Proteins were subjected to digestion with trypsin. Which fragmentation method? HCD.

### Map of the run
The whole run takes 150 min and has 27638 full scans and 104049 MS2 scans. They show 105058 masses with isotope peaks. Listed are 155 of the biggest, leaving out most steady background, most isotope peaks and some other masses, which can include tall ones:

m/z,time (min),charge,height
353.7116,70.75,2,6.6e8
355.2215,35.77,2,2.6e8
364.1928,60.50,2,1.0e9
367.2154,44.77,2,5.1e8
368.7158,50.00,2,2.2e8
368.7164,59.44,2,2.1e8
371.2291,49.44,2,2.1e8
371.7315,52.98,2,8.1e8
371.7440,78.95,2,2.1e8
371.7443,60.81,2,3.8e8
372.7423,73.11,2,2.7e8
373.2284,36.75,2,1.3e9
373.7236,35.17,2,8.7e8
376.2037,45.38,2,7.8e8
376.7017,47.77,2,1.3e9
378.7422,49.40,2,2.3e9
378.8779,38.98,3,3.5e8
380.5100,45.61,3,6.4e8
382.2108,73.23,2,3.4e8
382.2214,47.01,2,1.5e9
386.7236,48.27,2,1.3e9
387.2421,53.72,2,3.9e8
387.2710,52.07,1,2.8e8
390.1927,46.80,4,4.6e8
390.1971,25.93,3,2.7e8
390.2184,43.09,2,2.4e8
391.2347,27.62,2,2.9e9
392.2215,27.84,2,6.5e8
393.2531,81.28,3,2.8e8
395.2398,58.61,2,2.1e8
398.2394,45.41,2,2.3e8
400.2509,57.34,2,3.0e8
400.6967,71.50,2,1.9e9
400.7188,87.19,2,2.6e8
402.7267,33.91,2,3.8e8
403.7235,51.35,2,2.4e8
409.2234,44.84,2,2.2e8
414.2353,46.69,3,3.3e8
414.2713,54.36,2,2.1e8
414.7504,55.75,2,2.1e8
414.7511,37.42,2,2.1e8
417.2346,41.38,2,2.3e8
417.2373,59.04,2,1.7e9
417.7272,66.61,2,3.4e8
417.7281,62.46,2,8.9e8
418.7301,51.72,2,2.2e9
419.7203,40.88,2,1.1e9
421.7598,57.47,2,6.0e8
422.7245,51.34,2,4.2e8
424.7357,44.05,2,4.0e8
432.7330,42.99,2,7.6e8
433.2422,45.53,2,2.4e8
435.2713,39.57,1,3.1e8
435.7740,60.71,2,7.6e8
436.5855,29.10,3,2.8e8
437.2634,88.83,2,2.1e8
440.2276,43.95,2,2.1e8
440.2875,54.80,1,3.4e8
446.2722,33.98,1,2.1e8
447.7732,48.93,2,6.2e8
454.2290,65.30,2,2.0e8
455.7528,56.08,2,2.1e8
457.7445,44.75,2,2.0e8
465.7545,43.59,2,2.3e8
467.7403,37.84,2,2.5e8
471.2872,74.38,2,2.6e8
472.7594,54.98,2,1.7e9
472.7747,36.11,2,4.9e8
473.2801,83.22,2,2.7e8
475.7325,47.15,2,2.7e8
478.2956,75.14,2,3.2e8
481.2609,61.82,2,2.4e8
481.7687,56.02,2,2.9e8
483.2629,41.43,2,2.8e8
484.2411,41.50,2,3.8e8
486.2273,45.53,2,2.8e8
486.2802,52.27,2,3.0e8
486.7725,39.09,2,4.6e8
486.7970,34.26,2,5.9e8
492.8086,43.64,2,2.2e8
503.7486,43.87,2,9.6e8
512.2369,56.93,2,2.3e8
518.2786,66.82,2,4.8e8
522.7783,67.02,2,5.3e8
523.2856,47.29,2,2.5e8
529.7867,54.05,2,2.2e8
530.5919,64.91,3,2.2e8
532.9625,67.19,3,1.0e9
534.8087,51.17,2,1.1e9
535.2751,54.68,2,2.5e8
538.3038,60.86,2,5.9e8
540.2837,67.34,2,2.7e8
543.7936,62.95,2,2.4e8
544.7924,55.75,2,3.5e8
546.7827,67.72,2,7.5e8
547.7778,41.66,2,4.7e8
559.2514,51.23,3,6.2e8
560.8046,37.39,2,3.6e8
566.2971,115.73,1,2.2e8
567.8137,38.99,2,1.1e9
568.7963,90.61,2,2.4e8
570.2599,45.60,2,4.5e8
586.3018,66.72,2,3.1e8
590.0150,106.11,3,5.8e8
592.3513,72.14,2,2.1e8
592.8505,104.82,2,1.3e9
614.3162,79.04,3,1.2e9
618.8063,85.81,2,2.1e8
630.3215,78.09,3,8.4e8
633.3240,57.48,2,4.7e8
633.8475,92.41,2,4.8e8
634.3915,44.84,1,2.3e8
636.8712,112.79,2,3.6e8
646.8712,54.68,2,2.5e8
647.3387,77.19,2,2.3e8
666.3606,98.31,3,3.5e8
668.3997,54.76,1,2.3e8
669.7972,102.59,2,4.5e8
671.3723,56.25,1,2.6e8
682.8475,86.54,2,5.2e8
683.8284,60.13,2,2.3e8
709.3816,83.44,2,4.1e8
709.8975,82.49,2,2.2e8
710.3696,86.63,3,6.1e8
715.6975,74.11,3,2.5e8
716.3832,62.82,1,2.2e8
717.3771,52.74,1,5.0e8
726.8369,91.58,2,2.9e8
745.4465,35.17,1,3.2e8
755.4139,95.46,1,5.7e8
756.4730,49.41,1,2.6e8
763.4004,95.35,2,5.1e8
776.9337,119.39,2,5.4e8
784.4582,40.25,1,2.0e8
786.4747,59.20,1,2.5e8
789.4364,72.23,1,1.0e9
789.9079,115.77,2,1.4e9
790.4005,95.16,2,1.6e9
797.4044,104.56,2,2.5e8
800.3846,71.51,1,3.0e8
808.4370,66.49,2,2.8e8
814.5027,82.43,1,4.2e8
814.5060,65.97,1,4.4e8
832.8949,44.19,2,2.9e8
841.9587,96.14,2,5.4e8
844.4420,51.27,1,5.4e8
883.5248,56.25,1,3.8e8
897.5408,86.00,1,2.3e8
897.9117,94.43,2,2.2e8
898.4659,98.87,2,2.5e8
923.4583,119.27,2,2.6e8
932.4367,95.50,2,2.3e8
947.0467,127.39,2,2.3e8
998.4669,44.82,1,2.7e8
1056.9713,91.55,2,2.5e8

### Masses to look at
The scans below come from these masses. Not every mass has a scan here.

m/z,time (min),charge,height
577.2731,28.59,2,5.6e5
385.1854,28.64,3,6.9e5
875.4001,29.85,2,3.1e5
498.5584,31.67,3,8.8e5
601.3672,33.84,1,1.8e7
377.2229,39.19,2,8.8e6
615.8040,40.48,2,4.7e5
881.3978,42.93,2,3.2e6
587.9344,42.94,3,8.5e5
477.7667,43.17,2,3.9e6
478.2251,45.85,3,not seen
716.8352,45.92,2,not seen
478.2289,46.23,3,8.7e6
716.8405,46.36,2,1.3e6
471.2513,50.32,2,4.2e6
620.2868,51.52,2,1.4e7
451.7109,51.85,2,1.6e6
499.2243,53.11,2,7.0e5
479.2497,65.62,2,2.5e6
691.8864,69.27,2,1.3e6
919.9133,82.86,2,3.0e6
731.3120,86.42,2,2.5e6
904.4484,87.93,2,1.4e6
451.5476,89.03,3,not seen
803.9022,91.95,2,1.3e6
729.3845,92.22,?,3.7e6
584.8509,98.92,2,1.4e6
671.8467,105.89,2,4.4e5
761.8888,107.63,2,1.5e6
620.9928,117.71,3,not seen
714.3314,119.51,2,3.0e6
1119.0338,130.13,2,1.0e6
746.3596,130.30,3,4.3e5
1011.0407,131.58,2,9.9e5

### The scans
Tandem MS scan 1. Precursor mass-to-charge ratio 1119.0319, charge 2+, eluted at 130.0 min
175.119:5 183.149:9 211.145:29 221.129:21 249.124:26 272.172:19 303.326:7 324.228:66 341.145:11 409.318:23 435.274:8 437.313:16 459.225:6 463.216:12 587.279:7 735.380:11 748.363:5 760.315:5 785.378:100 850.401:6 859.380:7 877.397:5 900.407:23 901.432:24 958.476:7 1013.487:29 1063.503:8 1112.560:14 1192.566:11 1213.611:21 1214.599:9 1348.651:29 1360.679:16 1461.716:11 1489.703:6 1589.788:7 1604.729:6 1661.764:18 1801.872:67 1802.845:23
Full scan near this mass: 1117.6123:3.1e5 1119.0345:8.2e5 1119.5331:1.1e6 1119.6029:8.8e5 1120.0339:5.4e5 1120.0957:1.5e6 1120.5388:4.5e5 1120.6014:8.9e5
Top hit: TFVDLGDEFTVLDPTGEEPR, 99%
Interpreted peaks:
175.12  y1
221.13  a2
249.12  b2
272.17  y2
463.22  b4
587.28  y5
785.38  y7
859.38  b8-H2O
877.40  b8
900.41  y8
1013.49  y9
1112.56  y10
1213.61  y11
1360.68  y12
1489.70  y13
1604.73  y14
1661.76  y15

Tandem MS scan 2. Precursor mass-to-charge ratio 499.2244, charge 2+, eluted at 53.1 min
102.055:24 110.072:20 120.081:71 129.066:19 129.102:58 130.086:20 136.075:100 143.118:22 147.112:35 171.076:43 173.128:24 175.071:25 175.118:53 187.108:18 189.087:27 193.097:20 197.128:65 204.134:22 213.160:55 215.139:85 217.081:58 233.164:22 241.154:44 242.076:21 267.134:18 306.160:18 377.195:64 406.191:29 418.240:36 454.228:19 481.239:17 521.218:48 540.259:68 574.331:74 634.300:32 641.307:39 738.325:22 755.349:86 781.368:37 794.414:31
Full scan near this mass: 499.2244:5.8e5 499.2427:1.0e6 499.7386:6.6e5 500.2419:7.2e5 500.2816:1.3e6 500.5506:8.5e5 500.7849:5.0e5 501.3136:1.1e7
Top hit: TDFIDSDGK, 99%
Interpreted peaks:
120.08  Imm-F
129.10  y1-H2O
130.09  y1-NH3
147.11  y1
187.11  y2-NH3
189.09  a2
204.13  y2
217.08  b2
406.19  y4
521.22  y5
634.30  y6
781.37  y7

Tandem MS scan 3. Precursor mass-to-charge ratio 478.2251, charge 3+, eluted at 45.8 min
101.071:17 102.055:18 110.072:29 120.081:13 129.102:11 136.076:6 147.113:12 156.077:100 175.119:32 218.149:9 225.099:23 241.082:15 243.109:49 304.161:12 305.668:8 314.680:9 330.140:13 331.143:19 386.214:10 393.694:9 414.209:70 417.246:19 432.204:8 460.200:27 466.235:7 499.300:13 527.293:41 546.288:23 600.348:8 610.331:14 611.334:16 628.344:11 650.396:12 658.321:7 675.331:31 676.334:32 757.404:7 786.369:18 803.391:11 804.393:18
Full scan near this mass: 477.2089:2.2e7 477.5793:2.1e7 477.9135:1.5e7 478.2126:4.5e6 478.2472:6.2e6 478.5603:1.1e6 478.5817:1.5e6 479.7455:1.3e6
Top hit: EEEEEHPPLPAR, 60% / anything else, 40%
Interpreted peaks:
102.06  a1
110.07  Imm-H
175.12  y1
241.08  b2-H2O
650.40  y6

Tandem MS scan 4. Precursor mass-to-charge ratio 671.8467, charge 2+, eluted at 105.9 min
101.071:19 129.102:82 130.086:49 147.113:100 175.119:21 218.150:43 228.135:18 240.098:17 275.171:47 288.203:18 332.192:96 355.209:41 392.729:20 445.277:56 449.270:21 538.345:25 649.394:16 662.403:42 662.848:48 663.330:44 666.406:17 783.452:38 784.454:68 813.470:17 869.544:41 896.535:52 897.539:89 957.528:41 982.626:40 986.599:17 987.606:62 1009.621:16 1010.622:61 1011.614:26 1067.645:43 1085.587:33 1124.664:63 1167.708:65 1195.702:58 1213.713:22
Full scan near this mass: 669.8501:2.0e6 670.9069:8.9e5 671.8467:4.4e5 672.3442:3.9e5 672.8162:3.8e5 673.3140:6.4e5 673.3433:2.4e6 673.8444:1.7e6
Top hit: QEQGSFQHILR, 98%
Interpreted peaks:
101.07  a1
175.12  y1
240.10  b2-H2O
288.20  y2
538.35  y4
662.85  precursor-H2O 2+
663.33  precursor-NH3 2+
666.41  y5
813.47  y6
957.53  y8
1085.59  y9

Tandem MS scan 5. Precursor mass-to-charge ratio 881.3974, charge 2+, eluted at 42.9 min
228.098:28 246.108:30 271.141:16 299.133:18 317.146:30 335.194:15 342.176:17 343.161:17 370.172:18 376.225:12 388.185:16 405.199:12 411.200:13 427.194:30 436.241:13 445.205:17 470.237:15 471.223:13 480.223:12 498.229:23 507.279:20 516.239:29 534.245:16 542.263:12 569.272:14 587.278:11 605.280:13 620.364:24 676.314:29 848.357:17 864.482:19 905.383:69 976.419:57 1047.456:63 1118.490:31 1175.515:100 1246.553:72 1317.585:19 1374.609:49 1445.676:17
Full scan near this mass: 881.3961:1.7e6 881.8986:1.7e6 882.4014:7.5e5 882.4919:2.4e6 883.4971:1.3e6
Top hit: SSAAAGAAGAAAGGDAAEEEK, 99%
Interpreted peaks:
228.10  b3-H2O
246.11  b3
271.14  int. AAAG
299.13  b4-H2O
317.15  b4
370.17  b5-H2O
388.19  b5
405.20  y3
427.19  b6-H2O
445.21  b6
498.23  b7-H2O
516.24  b7
534.25  y4
569.27  b8-H2O
587.28  b8
605.28  y5
676.31  y6
848.36  y8
905.38  y9
976.42  y10
1047.46  y11
1118.49  y12
1175.52  y13
1246.55  y14
1317.59  y15
1374.61  y16

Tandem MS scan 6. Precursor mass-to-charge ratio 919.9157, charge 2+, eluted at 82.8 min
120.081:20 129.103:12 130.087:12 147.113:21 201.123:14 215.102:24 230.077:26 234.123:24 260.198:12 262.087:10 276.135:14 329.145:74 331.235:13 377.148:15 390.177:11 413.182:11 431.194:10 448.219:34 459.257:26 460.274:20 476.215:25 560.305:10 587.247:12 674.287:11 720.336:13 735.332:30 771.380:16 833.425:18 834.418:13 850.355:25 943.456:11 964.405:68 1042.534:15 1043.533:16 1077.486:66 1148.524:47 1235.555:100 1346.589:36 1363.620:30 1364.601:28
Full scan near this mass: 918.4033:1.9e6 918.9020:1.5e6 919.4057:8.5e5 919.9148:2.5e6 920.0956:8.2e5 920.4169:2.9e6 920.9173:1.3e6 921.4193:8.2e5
Top hit: VDNFQSALNDC[Carbamidomethyl]DEAIK, 99%
Interpreted peaks:
120.08  Imm-F
129.10  y1-H2O
130.09  y1-NH3
147.11  y1
215.10  b2
230.08  int. DN
260.20  y2
276.14  int. FQ
329.15  b3
331.24  y3
377.15  int. DNF
390.18  int. NFQ
448.22  a4
460.27  y4
476.22  b4
587.25  b5-NH3
735.33  y6
850.36  y7
964.41  y8
1077.49  y9
1148.52  y10
1235.56  y11
1346.59  y12-NH3
1363.62  y12

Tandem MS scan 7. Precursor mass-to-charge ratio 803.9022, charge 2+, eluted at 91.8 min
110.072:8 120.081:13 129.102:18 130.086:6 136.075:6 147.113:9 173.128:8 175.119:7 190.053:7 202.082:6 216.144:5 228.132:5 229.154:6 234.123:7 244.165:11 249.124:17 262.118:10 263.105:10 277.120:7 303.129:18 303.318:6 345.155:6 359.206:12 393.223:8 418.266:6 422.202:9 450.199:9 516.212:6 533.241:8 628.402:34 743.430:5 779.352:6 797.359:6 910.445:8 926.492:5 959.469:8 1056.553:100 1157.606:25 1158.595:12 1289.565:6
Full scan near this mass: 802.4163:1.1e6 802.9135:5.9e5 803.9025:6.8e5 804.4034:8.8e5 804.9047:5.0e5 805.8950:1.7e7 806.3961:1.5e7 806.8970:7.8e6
Top hit: TSNFTPSEDPLSAIK, 99%
Interpreted peaks:
120.08  Imm-F
129.10  y1-H2O
130.09  y1-NH3
147.11  y1
202.08  int. SN
234.12  int. NF-CO
249.12  int. FT
262.12  int. NF
303.13  b3
418.27  y4
422.20  a4
450.20  b4
628.40  y6
743.43  y7
1056.55  y10
1157.61  y11

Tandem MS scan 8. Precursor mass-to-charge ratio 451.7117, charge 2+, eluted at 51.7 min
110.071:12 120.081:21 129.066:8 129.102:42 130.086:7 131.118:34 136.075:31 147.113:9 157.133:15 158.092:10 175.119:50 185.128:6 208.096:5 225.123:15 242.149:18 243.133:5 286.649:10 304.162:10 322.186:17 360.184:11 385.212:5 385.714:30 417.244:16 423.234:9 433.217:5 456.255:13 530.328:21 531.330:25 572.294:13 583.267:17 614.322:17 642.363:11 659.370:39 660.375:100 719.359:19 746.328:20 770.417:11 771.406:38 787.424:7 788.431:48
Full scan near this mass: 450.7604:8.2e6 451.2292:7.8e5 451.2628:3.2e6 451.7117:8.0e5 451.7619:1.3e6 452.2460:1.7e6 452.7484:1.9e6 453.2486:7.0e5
Top hit: GVYC[Carbamidomethyl]TFR, 99%
Interpreted peaks:
120.08  Imm-F
129.10  a2
136.08  Imm-Y
158.09  y1-NH3
175.12  y1
322.19  y2
423.23  y3
583.27  y4
746.33  y5

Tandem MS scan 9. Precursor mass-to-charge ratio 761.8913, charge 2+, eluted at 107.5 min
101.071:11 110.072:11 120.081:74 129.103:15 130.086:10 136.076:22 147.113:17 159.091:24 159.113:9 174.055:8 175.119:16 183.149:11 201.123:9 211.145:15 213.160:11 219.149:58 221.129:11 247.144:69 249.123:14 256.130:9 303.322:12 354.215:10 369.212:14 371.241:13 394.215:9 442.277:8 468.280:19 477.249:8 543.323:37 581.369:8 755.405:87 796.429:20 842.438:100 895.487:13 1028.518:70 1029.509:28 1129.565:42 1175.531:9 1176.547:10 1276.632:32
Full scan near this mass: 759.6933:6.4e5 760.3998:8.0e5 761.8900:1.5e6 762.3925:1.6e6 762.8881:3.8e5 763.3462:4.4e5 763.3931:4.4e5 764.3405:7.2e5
Top hit: VFFTWSPDTAPVR, 99%
Interpreted peaks:
120.08  Imm-F
159.09  Imm-W
175.12  y1
219.15  a2
221.13  int. FT-CO
247.14  b2
249.12  int. FT
354.22  y3-NH3
369.21  int. TAPV
371.24  y3
394.22  b3
442.28  y4
477.25  b4-H2O
543.32  y5
755.41  y7
842.44  y8
1028.52  y9
1129.57  y10
1276.63  y11

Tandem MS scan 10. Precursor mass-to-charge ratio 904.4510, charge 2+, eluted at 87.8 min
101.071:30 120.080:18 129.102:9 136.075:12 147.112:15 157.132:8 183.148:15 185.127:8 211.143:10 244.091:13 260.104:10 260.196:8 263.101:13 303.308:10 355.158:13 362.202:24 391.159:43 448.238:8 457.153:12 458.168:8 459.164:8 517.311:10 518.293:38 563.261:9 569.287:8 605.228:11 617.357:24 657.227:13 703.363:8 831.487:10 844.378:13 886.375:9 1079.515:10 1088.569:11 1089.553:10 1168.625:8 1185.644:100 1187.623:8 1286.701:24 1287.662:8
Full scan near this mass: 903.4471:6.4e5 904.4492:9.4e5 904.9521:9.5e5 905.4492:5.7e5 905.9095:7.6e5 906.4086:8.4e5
Top hit: FDQMTPEQTIVGVSQK, 99%
Interpreted peaks:
101.07  Imm-Q
120.08  Imm-F
129.10  y1-H2O
147.11  y1
244.09  int. DQ
260.10  int. QM
263.10  b2
355.16  int. PEQ
362.20  y3
391.16  b3
518.29  y5
569.29  int. PEQTI
605.23  b5-H2O
617.36  y6
831.49  y8
1168.63  y11-NH3
1185.64  y11
1286.70  y12

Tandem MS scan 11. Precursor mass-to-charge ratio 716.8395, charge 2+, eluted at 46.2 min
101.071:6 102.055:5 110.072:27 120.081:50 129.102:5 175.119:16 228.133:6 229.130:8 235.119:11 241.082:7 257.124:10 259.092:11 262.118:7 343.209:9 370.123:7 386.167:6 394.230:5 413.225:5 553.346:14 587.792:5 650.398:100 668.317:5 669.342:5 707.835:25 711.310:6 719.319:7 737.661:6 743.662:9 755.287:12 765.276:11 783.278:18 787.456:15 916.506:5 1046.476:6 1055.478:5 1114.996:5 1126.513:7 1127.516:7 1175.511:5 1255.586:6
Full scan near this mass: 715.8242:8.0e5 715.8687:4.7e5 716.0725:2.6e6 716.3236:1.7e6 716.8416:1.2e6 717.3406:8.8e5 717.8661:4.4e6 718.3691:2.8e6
Top hit: EEEEEHPPLPAR, 99%
Interpreted peaks:
102.06  a1
110.07  Imm-H
175.12  y1
229.13  y2-NH3
235.12  int. HP
241.08  b2-H2O
259.09  b2
343.21  y3
370.12  b3-H2O
394.23  y7 2+
553.35  y5
587.79  y10 2+
650.40  y6
707.84  precursor-H2O 2+
755.29  a6
765.28  b6-H2O
783.28  b6
787.46  y7
916.51  y8

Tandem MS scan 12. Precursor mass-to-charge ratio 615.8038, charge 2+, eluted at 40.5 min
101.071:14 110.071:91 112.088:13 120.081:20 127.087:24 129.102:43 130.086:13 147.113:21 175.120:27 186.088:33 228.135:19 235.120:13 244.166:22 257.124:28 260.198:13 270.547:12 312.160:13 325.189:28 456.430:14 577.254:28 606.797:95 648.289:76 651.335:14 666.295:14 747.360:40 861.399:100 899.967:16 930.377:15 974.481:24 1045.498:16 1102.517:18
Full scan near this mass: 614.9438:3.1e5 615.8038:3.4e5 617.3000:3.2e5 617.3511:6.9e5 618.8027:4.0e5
Top hit: QGAINVANC[Carbamidomethyl]QR, 99%
Interpreted peaks:
101.07  a1
112.09  Imm-R-NH3
175.12  y1
186.09  b2
228.14  int. IN
257.12  b3
577.25  y4
606.80  precursor-H2O 2+
648.29  y5
747.36  y6
861.40  y7
974.48  y8

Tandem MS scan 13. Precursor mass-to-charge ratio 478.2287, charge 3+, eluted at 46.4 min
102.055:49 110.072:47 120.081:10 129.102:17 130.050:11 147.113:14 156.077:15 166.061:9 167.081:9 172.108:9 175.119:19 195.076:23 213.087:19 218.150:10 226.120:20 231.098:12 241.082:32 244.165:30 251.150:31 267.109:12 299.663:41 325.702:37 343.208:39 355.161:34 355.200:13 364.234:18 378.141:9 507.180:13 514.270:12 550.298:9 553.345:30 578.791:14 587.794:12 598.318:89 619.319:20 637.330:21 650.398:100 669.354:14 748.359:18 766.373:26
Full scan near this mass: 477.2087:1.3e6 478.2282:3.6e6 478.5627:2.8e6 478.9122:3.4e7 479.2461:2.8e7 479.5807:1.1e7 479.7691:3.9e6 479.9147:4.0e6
The same neutral mass as scan 11, at another charge and at about the same time. Shared peaks include scan 11's y1, y3, y5, y6 and y10 2+.
Top hit: EEEEEHPPLPAR, 90%
Interpreted peaks:
102.06  a1
110.07  Imm-H
172.11  y3 2+
175.12  y1
231.10  a2
241.08  b2-H2O
267.11  int. EH
325.70  y6 2+
343.21  y3
514.27  y9-H2O 2+
553.35  y5
578.79  y10-H2O 2+
587.79  y10 2+
650.40  y6

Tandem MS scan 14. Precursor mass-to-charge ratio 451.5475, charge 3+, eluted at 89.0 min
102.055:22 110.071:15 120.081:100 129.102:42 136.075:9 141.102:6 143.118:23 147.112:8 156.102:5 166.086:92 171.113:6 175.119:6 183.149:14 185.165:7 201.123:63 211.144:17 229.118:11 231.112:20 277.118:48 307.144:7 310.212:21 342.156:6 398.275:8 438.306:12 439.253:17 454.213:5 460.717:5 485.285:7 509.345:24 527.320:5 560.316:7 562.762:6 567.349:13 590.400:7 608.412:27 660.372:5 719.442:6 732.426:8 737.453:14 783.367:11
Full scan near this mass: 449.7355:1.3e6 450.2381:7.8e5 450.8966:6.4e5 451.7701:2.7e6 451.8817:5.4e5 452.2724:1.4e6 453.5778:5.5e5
Top hit: DIFGHSLEFC[Carbamidomethyl]K, 99%
Interpreted peaks:
102.06  Imm-E
110.07  Imm-H
120.08  Imm-F
129.10  y1-H2O
147.11  y1
201.12  a2
229.12  b2
307.14  y2
342.16  int. FGH
454.21  y3
460.72  y7 2+
562.76  y9 2+
783.37  y6

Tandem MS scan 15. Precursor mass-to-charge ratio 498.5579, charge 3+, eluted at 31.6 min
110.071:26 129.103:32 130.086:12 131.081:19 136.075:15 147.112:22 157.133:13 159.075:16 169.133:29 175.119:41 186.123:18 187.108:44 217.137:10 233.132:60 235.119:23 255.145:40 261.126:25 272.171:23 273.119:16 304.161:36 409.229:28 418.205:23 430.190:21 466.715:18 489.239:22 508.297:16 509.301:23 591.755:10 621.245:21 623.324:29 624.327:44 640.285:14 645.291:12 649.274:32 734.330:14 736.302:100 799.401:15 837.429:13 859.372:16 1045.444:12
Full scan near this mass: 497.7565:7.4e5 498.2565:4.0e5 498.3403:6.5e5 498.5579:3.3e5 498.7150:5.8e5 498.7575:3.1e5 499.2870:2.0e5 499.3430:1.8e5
Top hit: DVPHSSHISDDER, 99%
Interpreted peaks:
110.07  Imm-H
175.12  y1
187.11  a2
304.16  y2
591.76  y10 2+
621.25  y5
640.29  y11 2+
734.33  y6
1045.44  y9

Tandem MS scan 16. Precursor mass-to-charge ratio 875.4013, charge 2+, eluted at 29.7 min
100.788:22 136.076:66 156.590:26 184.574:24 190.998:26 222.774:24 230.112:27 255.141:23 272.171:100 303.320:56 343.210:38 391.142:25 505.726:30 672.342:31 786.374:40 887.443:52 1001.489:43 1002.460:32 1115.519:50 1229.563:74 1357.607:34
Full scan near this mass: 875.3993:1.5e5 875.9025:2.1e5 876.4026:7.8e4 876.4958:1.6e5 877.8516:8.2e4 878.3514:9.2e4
Top hit: AASYQNNNTNNNTAPR, 99%
Interpreted peaks:
136.08  Imm-Y
230.11  b3
255.14  y2-NH3
272.17  y2
343.21  y3
672.34  y6
786.37  y7
887.44  y8
1001.49  y9
1115.52  y10
1229.56  y11
1357.61  y12

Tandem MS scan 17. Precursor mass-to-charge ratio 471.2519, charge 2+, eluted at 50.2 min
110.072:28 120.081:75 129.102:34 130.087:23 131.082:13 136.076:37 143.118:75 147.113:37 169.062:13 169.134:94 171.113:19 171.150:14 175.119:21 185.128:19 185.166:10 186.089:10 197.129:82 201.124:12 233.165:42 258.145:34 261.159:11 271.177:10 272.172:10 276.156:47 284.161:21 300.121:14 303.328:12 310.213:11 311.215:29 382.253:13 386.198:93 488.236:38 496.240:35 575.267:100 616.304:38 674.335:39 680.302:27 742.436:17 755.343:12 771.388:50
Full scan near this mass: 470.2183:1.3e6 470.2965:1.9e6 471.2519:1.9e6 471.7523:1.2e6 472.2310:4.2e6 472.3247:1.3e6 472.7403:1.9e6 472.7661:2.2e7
Top hit: GLPVSPDEK, 99%
Interpreted peaks:
129.10  y1-H2O
130.09  y1-NH3
143.12  a2
147.11  y1
169.13  int. PV-CO
171.11  b2
197.13  int. PV
258.15  y2-H2O
276.16  y2
284.16  int. PVS
300.12  int. SPD
310.21  int. LPV
386.20  y7 2+
488.24  y4
496.24  int. PVSPD
575.27  y5
674.34  y6
771.39  y7

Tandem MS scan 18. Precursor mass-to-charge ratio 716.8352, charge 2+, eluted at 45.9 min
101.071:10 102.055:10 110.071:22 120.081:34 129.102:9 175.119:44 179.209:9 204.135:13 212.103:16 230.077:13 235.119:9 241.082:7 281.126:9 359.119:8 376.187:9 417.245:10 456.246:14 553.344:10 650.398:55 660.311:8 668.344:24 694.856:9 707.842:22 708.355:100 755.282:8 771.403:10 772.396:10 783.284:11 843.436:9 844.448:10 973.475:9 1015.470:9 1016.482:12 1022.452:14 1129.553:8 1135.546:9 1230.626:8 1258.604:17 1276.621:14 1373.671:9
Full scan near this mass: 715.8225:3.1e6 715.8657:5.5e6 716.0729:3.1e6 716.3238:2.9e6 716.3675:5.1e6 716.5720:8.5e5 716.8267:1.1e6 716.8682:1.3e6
The same neutral mass as scan 13, at another charge and at about the same time. Shared peaks include scan 13's y1, y5 and y6.
Top hit: EEEEEHPPLPAR, 90%
Interpreted peaks:
102.06  a1
110.07  Imm-H
175.12  y1
241.08  b2-H2O
553.34  y5
650.40  y6
707.84  precursor-H2O 2+
755.28  a6
783.28  b6

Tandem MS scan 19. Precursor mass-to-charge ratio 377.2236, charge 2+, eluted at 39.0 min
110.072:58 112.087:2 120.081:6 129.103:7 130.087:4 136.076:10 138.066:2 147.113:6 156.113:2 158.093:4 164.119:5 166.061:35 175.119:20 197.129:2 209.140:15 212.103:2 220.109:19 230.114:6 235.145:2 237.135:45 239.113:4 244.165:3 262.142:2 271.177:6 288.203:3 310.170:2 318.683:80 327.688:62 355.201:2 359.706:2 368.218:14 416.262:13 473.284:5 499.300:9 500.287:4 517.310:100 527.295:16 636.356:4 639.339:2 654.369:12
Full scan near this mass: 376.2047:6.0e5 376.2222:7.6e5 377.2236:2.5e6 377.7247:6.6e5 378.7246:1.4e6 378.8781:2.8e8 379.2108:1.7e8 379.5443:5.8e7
Top hit: VHTAGRL, 98%
Interpreted peaks:
110.07  Imm-H
112.09  Imm-R-NH3
209.14  a2
212.10  int. TAG-H2O
230.11  int. TAG
237.14  b2
239.11  int. HT
271.18  y2-NH3
288.20  y2
318.68  y6-H2O 2+
327.69  y6 2+
368.22  precursor-H2O 2+
416.26  y4
499.30  y5-H2O
500.29  y5-NH3
517.31  y5
636.36  y6-H2O
654.37  y6

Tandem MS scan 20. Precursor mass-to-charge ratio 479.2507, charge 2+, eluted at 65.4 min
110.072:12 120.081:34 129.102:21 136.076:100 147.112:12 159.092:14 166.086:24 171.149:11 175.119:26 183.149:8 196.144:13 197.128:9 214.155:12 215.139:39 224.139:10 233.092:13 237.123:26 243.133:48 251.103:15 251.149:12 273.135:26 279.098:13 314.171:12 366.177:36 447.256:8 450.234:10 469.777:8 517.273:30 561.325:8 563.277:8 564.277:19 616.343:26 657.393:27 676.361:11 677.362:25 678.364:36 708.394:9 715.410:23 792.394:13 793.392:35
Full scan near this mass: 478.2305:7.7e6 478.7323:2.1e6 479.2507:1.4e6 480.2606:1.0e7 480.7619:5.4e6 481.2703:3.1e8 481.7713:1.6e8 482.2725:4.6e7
Top hit: unidentified

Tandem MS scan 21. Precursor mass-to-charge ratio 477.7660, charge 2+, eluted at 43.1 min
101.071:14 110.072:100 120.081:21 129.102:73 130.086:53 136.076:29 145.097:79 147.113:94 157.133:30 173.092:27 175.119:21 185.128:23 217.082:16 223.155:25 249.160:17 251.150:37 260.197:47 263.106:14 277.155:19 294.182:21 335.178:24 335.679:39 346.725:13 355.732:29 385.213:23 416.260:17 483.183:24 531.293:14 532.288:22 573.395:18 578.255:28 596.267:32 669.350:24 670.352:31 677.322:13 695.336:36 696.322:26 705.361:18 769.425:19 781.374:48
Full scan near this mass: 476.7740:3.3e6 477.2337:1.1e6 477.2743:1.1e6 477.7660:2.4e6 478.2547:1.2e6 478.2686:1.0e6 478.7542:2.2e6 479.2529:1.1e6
Top hit: DEHTIVIK, 99%
Interpreted peaks:
110.07  Imm-H
129.10  y1-H2O
130.09  y1-NH3
147.11  y1
217.08  a2
260.20  y2
346.73  y6-H2O 2+
355.73  y6 2+
483.18  b4
573.40  y5
578.26  b5-H2O
596.27  b5
677.32  b6-H2O
695.34  b6

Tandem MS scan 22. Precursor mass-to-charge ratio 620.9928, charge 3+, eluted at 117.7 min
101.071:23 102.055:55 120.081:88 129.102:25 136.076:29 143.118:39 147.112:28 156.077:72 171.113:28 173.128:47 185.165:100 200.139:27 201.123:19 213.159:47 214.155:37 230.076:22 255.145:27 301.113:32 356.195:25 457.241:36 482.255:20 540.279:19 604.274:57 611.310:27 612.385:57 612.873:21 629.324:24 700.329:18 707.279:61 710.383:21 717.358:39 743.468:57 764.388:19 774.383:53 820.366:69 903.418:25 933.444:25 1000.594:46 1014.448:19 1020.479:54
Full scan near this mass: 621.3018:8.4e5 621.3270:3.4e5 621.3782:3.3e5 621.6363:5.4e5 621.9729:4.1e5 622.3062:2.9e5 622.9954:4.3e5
Top hit: ISNTAAALVSLLDENDSK, 90%
Interpreted peaks:
102.06  Imm-E
129.10  y1-H2O
147.11  y1
173.13  a2
201.12  b2
540.28  b6-H2O
611.31  b7-H2O
629.32  b7
707.28  y6
820.37  y7
933.44  y8
1020.48  y9

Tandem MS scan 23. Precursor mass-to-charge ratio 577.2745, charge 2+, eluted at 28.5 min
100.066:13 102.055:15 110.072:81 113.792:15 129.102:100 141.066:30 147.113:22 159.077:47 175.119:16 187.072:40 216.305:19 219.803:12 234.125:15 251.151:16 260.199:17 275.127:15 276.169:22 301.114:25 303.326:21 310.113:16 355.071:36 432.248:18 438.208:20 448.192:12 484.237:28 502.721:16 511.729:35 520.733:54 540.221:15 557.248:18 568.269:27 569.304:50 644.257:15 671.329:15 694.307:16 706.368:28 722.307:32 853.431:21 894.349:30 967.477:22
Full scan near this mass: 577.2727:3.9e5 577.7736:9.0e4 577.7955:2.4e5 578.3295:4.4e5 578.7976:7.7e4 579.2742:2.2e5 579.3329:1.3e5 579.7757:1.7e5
Top hit: GENFHHGDKL, 99%
Interpreted peaks:
102.06  Imm-E
110.07  Imm-H
159.08  a2
187.07  b2
260.20  y2
275.13  int. HH
301.11  b3
310.11  int. HGD
432.25  y4
438.21  int. HGDK
484.24  y8 2+
502.72  b9-H2O 2+
511.73  b9 2+
568.27  precursor-H2O 2+
569.30  y5
694.31  a6
706.37  y6
722.31  b6
853.43  y7
894.35  b8
967.48  y8

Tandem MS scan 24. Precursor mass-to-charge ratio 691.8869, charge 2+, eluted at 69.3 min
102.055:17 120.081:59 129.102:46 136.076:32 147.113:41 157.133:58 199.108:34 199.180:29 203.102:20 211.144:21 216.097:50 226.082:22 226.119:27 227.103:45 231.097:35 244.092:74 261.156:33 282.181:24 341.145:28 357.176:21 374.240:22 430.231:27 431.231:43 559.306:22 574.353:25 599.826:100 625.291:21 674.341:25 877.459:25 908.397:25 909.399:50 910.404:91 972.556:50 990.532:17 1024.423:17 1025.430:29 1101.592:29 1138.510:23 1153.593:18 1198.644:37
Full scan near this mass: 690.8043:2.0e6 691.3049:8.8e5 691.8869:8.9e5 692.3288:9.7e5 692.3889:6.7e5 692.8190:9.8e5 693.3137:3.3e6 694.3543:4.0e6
Top hit: AIPENANVTVLNK, 99%
Interpreted peaks:
102.06  Imm-E
129.10  y1-H2O
147.11  y1
157.13  a2
261.16  y2
282.18  b3
341.15  int. PEN
374.24  y3
574.35  y5
599.83  y11 2+
625.29  int. PENANV
972.56  y9
1101.59  y10
1198.64  y11

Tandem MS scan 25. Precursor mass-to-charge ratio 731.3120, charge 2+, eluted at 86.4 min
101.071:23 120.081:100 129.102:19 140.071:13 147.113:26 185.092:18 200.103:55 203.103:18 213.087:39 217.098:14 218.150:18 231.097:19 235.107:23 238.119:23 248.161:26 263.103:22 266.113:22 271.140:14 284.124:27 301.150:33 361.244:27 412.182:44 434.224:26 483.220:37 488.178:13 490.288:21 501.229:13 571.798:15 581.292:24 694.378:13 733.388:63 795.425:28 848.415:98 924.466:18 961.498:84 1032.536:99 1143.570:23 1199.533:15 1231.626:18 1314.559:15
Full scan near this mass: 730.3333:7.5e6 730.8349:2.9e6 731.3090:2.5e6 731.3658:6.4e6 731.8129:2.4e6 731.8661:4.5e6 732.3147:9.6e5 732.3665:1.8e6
Top hit: FDDC[Carbamidomethyl]ETLFSEAK, 99%
Interpreted peaks:
120.08  Imm-F
129.10  y1-H2O
147.11  y1
218.15  y2
235.11  a2
263.10  b2
434.22  y4
581.29  y5
694.38  y6
795.43  y7
924.47  y8
1199.53  y10
1314.56  y11

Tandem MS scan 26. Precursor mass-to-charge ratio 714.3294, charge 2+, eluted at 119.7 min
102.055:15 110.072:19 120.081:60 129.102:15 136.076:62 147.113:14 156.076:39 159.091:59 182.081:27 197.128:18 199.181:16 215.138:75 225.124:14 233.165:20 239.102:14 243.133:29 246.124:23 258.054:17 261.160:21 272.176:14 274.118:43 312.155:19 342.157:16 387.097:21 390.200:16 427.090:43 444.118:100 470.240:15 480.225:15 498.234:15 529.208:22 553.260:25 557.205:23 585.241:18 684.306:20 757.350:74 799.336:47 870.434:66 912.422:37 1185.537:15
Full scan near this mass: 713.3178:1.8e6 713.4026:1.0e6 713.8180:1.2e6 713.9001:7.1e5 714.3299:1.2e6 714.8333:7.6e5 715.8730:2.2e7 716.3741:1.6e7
Top hit: ELSWIDVENWH, 99%
Interpreted peaks:
102.06  a1
110.07  Imm-H
156.08  y1
159.09  Imm-W
215.14  a2
225.12  b2-H2O
243.13  b2
312.16  b3-H2O
342.16  y2
498.23  b4-H2O
585.24  y4
684.31  y5
799.34  y6
912.42  y7
1185.54  y9

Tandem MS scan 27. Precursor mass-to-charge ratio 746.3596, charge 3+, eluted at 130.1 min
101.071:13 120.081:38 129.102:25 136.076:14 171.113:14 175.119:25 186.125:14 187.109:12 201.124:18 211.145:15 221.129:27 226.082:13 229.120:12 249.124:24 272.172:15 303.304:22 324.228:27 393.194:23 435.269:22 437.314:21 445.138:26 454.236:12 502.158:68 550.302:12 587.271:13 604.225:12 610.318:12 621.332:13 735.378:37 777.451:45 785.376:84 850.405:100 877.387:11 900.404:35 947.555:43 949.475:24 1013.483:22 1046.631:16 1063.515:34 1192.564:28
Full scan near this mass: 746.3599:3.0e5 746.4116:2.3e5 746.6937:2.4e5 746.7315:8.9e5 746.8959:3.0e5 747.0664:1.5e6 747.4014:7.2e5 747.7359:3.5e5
The same neutral mass as scan 1, at another charge and at about the same time. Shared peaks include that scan's b2, b8, y1, y2, y5, y7, y8 and y9.
Top hit: TFVDLGDEFTVLDPTGEEPR, 90%
Interpreted peaks:
120.08  Imm-F
175.12  y1
221.13  a2
249.12  b2
272.17  y2
393.19  y7 2+
587.27  y5
785.38  y7
877.39  b8
900.40  y8
1013.48  y9

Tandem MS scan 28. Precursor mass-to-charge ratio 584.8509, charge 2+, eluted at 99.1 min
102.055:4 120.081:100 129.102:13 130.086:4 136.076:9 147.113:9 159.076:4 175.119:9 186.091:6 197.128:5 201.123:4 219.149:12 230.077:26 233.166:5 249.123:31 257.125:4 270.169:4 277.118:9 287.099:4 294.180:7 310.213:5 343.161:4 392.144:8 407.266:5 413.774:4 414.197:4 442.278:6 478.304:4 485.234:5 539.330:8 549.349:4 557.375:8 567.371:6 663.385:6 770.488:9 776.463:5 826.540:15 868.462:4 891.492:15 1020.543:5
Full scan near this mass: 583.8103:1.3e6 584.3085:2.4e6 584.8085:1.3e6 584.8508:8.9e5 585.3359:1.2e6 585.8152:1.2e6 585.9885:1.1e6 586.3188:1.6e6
Top hit: DNLPVILVGTK, 90%
Interpreted peaks:
129.10  y1-H2O
130.09  y1-NH3
147.11  y1
230.08  b2
343.16  b3
413.77  y8 2+
826.54  y8

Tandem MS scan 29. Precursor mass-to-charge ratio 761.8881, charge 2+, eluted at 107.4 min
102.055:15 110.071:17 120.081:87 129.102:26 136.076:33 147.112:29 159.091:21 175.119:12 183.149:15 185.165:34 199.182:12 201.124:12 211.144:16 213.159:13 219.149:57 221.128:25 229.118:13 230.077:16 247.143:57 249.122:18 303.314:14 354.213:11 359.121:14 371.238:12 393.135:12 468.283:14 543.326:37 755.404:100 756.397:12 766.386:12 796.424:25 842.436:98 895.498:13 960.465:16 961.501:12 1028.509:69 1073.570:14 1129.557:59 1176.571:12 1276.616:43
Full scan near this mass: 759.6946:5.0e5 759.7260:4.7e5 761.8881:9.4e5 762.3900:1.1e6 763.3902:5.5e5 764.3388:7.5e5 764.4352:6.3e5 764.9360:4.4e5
Same precursor as scan 9 and at about the same time. The peaks in common include scan 9's y1, y3, y5, y7, y8, y9, y10 and y11.
Top hit: VFFTWSPDTAPVR, 99%
Interpreted peaks:
120.08  Imm-F
159.09  Imm-W
175.12  y1
219.15  a2
221.13  int. FT-CO
247.14  b2
249.12  int. FT
354.21  y3-NH3
371.24  y3
543.33  y5
755.40  y7
842.44  y8
1028.51  y9
1129.56  y10
1276.62  y11

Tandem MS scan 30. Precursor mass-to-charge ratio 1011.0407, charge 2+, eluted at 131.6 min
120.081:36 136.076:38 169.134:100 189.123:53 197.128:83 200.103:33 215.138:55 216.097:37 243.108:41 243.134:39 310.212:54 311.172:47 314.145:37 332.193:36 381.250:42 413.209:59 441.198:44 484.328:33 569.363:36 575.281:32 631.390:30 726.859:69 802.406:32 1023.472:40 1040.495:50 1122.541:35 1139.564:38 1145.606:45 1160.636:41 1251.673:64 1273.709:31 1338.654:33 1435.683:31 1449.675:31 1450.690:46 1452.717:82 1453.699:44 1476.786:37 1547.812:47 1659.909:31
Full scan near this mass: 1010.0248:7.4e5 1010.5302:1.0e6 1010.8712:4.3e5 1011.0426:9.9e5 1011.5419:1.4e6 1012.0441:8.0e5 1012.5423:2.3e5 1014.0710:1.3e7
Top hit: YLNTTYNGIVAQNPVLAAV, 90%
Interpreted peaks:
136.08  Imm-Y
189.12  y2
310.21  int. PVL
311.17  int. NPV
314.15  int. AQN
381.25  int. PVLA
413.21  int. VAQN
569.36  y6
575.28  b5-H2O
1023.47  b9-NH3
1040.50  b9
1122.54  b10-NH3
1139.56  b10
1338.65  b12
1435.68  b13-NH3
1452.72  b13

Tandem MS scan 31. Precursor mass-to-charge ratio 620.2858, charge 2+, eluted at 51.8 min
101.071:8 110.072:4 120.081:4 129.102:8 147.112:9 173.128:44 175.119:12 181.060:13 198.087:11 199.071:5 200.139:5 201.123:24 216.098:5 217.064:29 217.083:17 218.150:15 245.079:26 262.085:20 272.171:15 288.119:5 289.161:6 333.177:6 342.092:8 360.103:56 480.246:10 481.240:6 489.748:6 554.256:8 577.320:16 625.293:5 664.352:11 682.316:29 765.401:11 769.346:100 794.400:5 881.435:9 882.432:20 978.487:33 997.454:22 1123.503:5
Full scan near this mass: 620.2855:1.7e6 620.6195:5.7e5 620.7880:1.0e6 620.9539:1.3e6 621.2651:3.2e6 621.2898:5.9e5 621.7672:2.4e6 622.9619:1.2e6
Top hit: M[Oxidation]NPSNTVFDAK, 99%
Interpreted peaks:
120.08  Imm-F
129.10  y1-H2O
147.11  y1
198.09  b2-CH4SO
200.14  y2-H2O
201.12  y2-NH3
218.15  y2
262.09  b2
333.18  y3
480.25  y4
489.75  y9 2+
794.40  y7
881.44  y8
978.49  y9

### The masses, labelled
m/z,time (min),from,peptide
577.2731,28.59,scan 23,GENFHHGDKL
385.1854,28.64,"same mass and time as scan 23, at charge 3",GENFHHGDKL
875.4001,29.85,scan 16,AASYQNNNTNNNTAPR
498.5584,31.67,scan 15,DVPHSSHISDDER
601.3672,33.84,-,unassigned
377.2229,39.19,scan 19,VHTAGRL
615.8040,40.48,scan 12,QGAINVANC[Carbamidomethyl]QR
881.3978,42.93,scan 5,SSAAAGAAGAAAGGDAAEEEK
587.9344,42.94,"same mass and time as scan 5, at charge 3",SSAAAGAAGAAAGGDAAEEEK
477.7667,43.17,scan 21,DEHTIVIK
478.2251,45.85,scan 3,EEEEEHPPLPAR (uncertain)
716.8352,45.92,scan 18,EEEEEHPPLPAR
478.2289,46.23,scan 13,EEEEEHPPLPAR
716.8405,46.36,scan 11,EEEEEHPPLPAR
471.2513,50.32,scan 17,GLPVSPDEK
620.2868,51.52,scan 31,M[Oxidation]NPSNTVFDAK
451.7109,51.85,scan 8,GVYC[Carbamidomethyl]TFR
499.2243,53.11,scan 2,TDFIDSDGK
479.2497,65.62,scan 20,unassigned
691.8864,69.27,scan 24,AIPENANVTVLNK
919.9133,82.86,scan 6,VDNFQSALNDC[Carbamidomethyl]DEAIK
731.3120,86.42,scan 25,FDDC[Carbamidomethyl]ETLFSEAK
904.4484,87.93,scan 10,FDQMTPEQTIVGVSQK
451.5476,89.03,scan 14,DIFGHSLEFC[Carbamidomethyl]K
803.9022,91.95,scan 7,TSNFTPSEDPLSAIK
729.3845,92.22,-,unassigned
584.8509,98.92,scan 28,DNLPVILVGTK
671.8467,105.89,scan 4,QEQGSFQHILR
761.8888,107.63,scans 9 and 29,VFFTWSPDTAPVR
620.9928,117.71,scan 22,ISNTAAALVSLLDENDSK
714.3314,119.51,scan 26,ELSWIDVENWH
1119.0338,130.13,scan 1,TFVDLGDEFTVLDPTGEEPR
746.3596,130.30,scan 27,TFVDLGDEFTVLDPTGEEPR
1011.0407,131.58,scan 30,YLNTTYNGIVAQNPVLAAV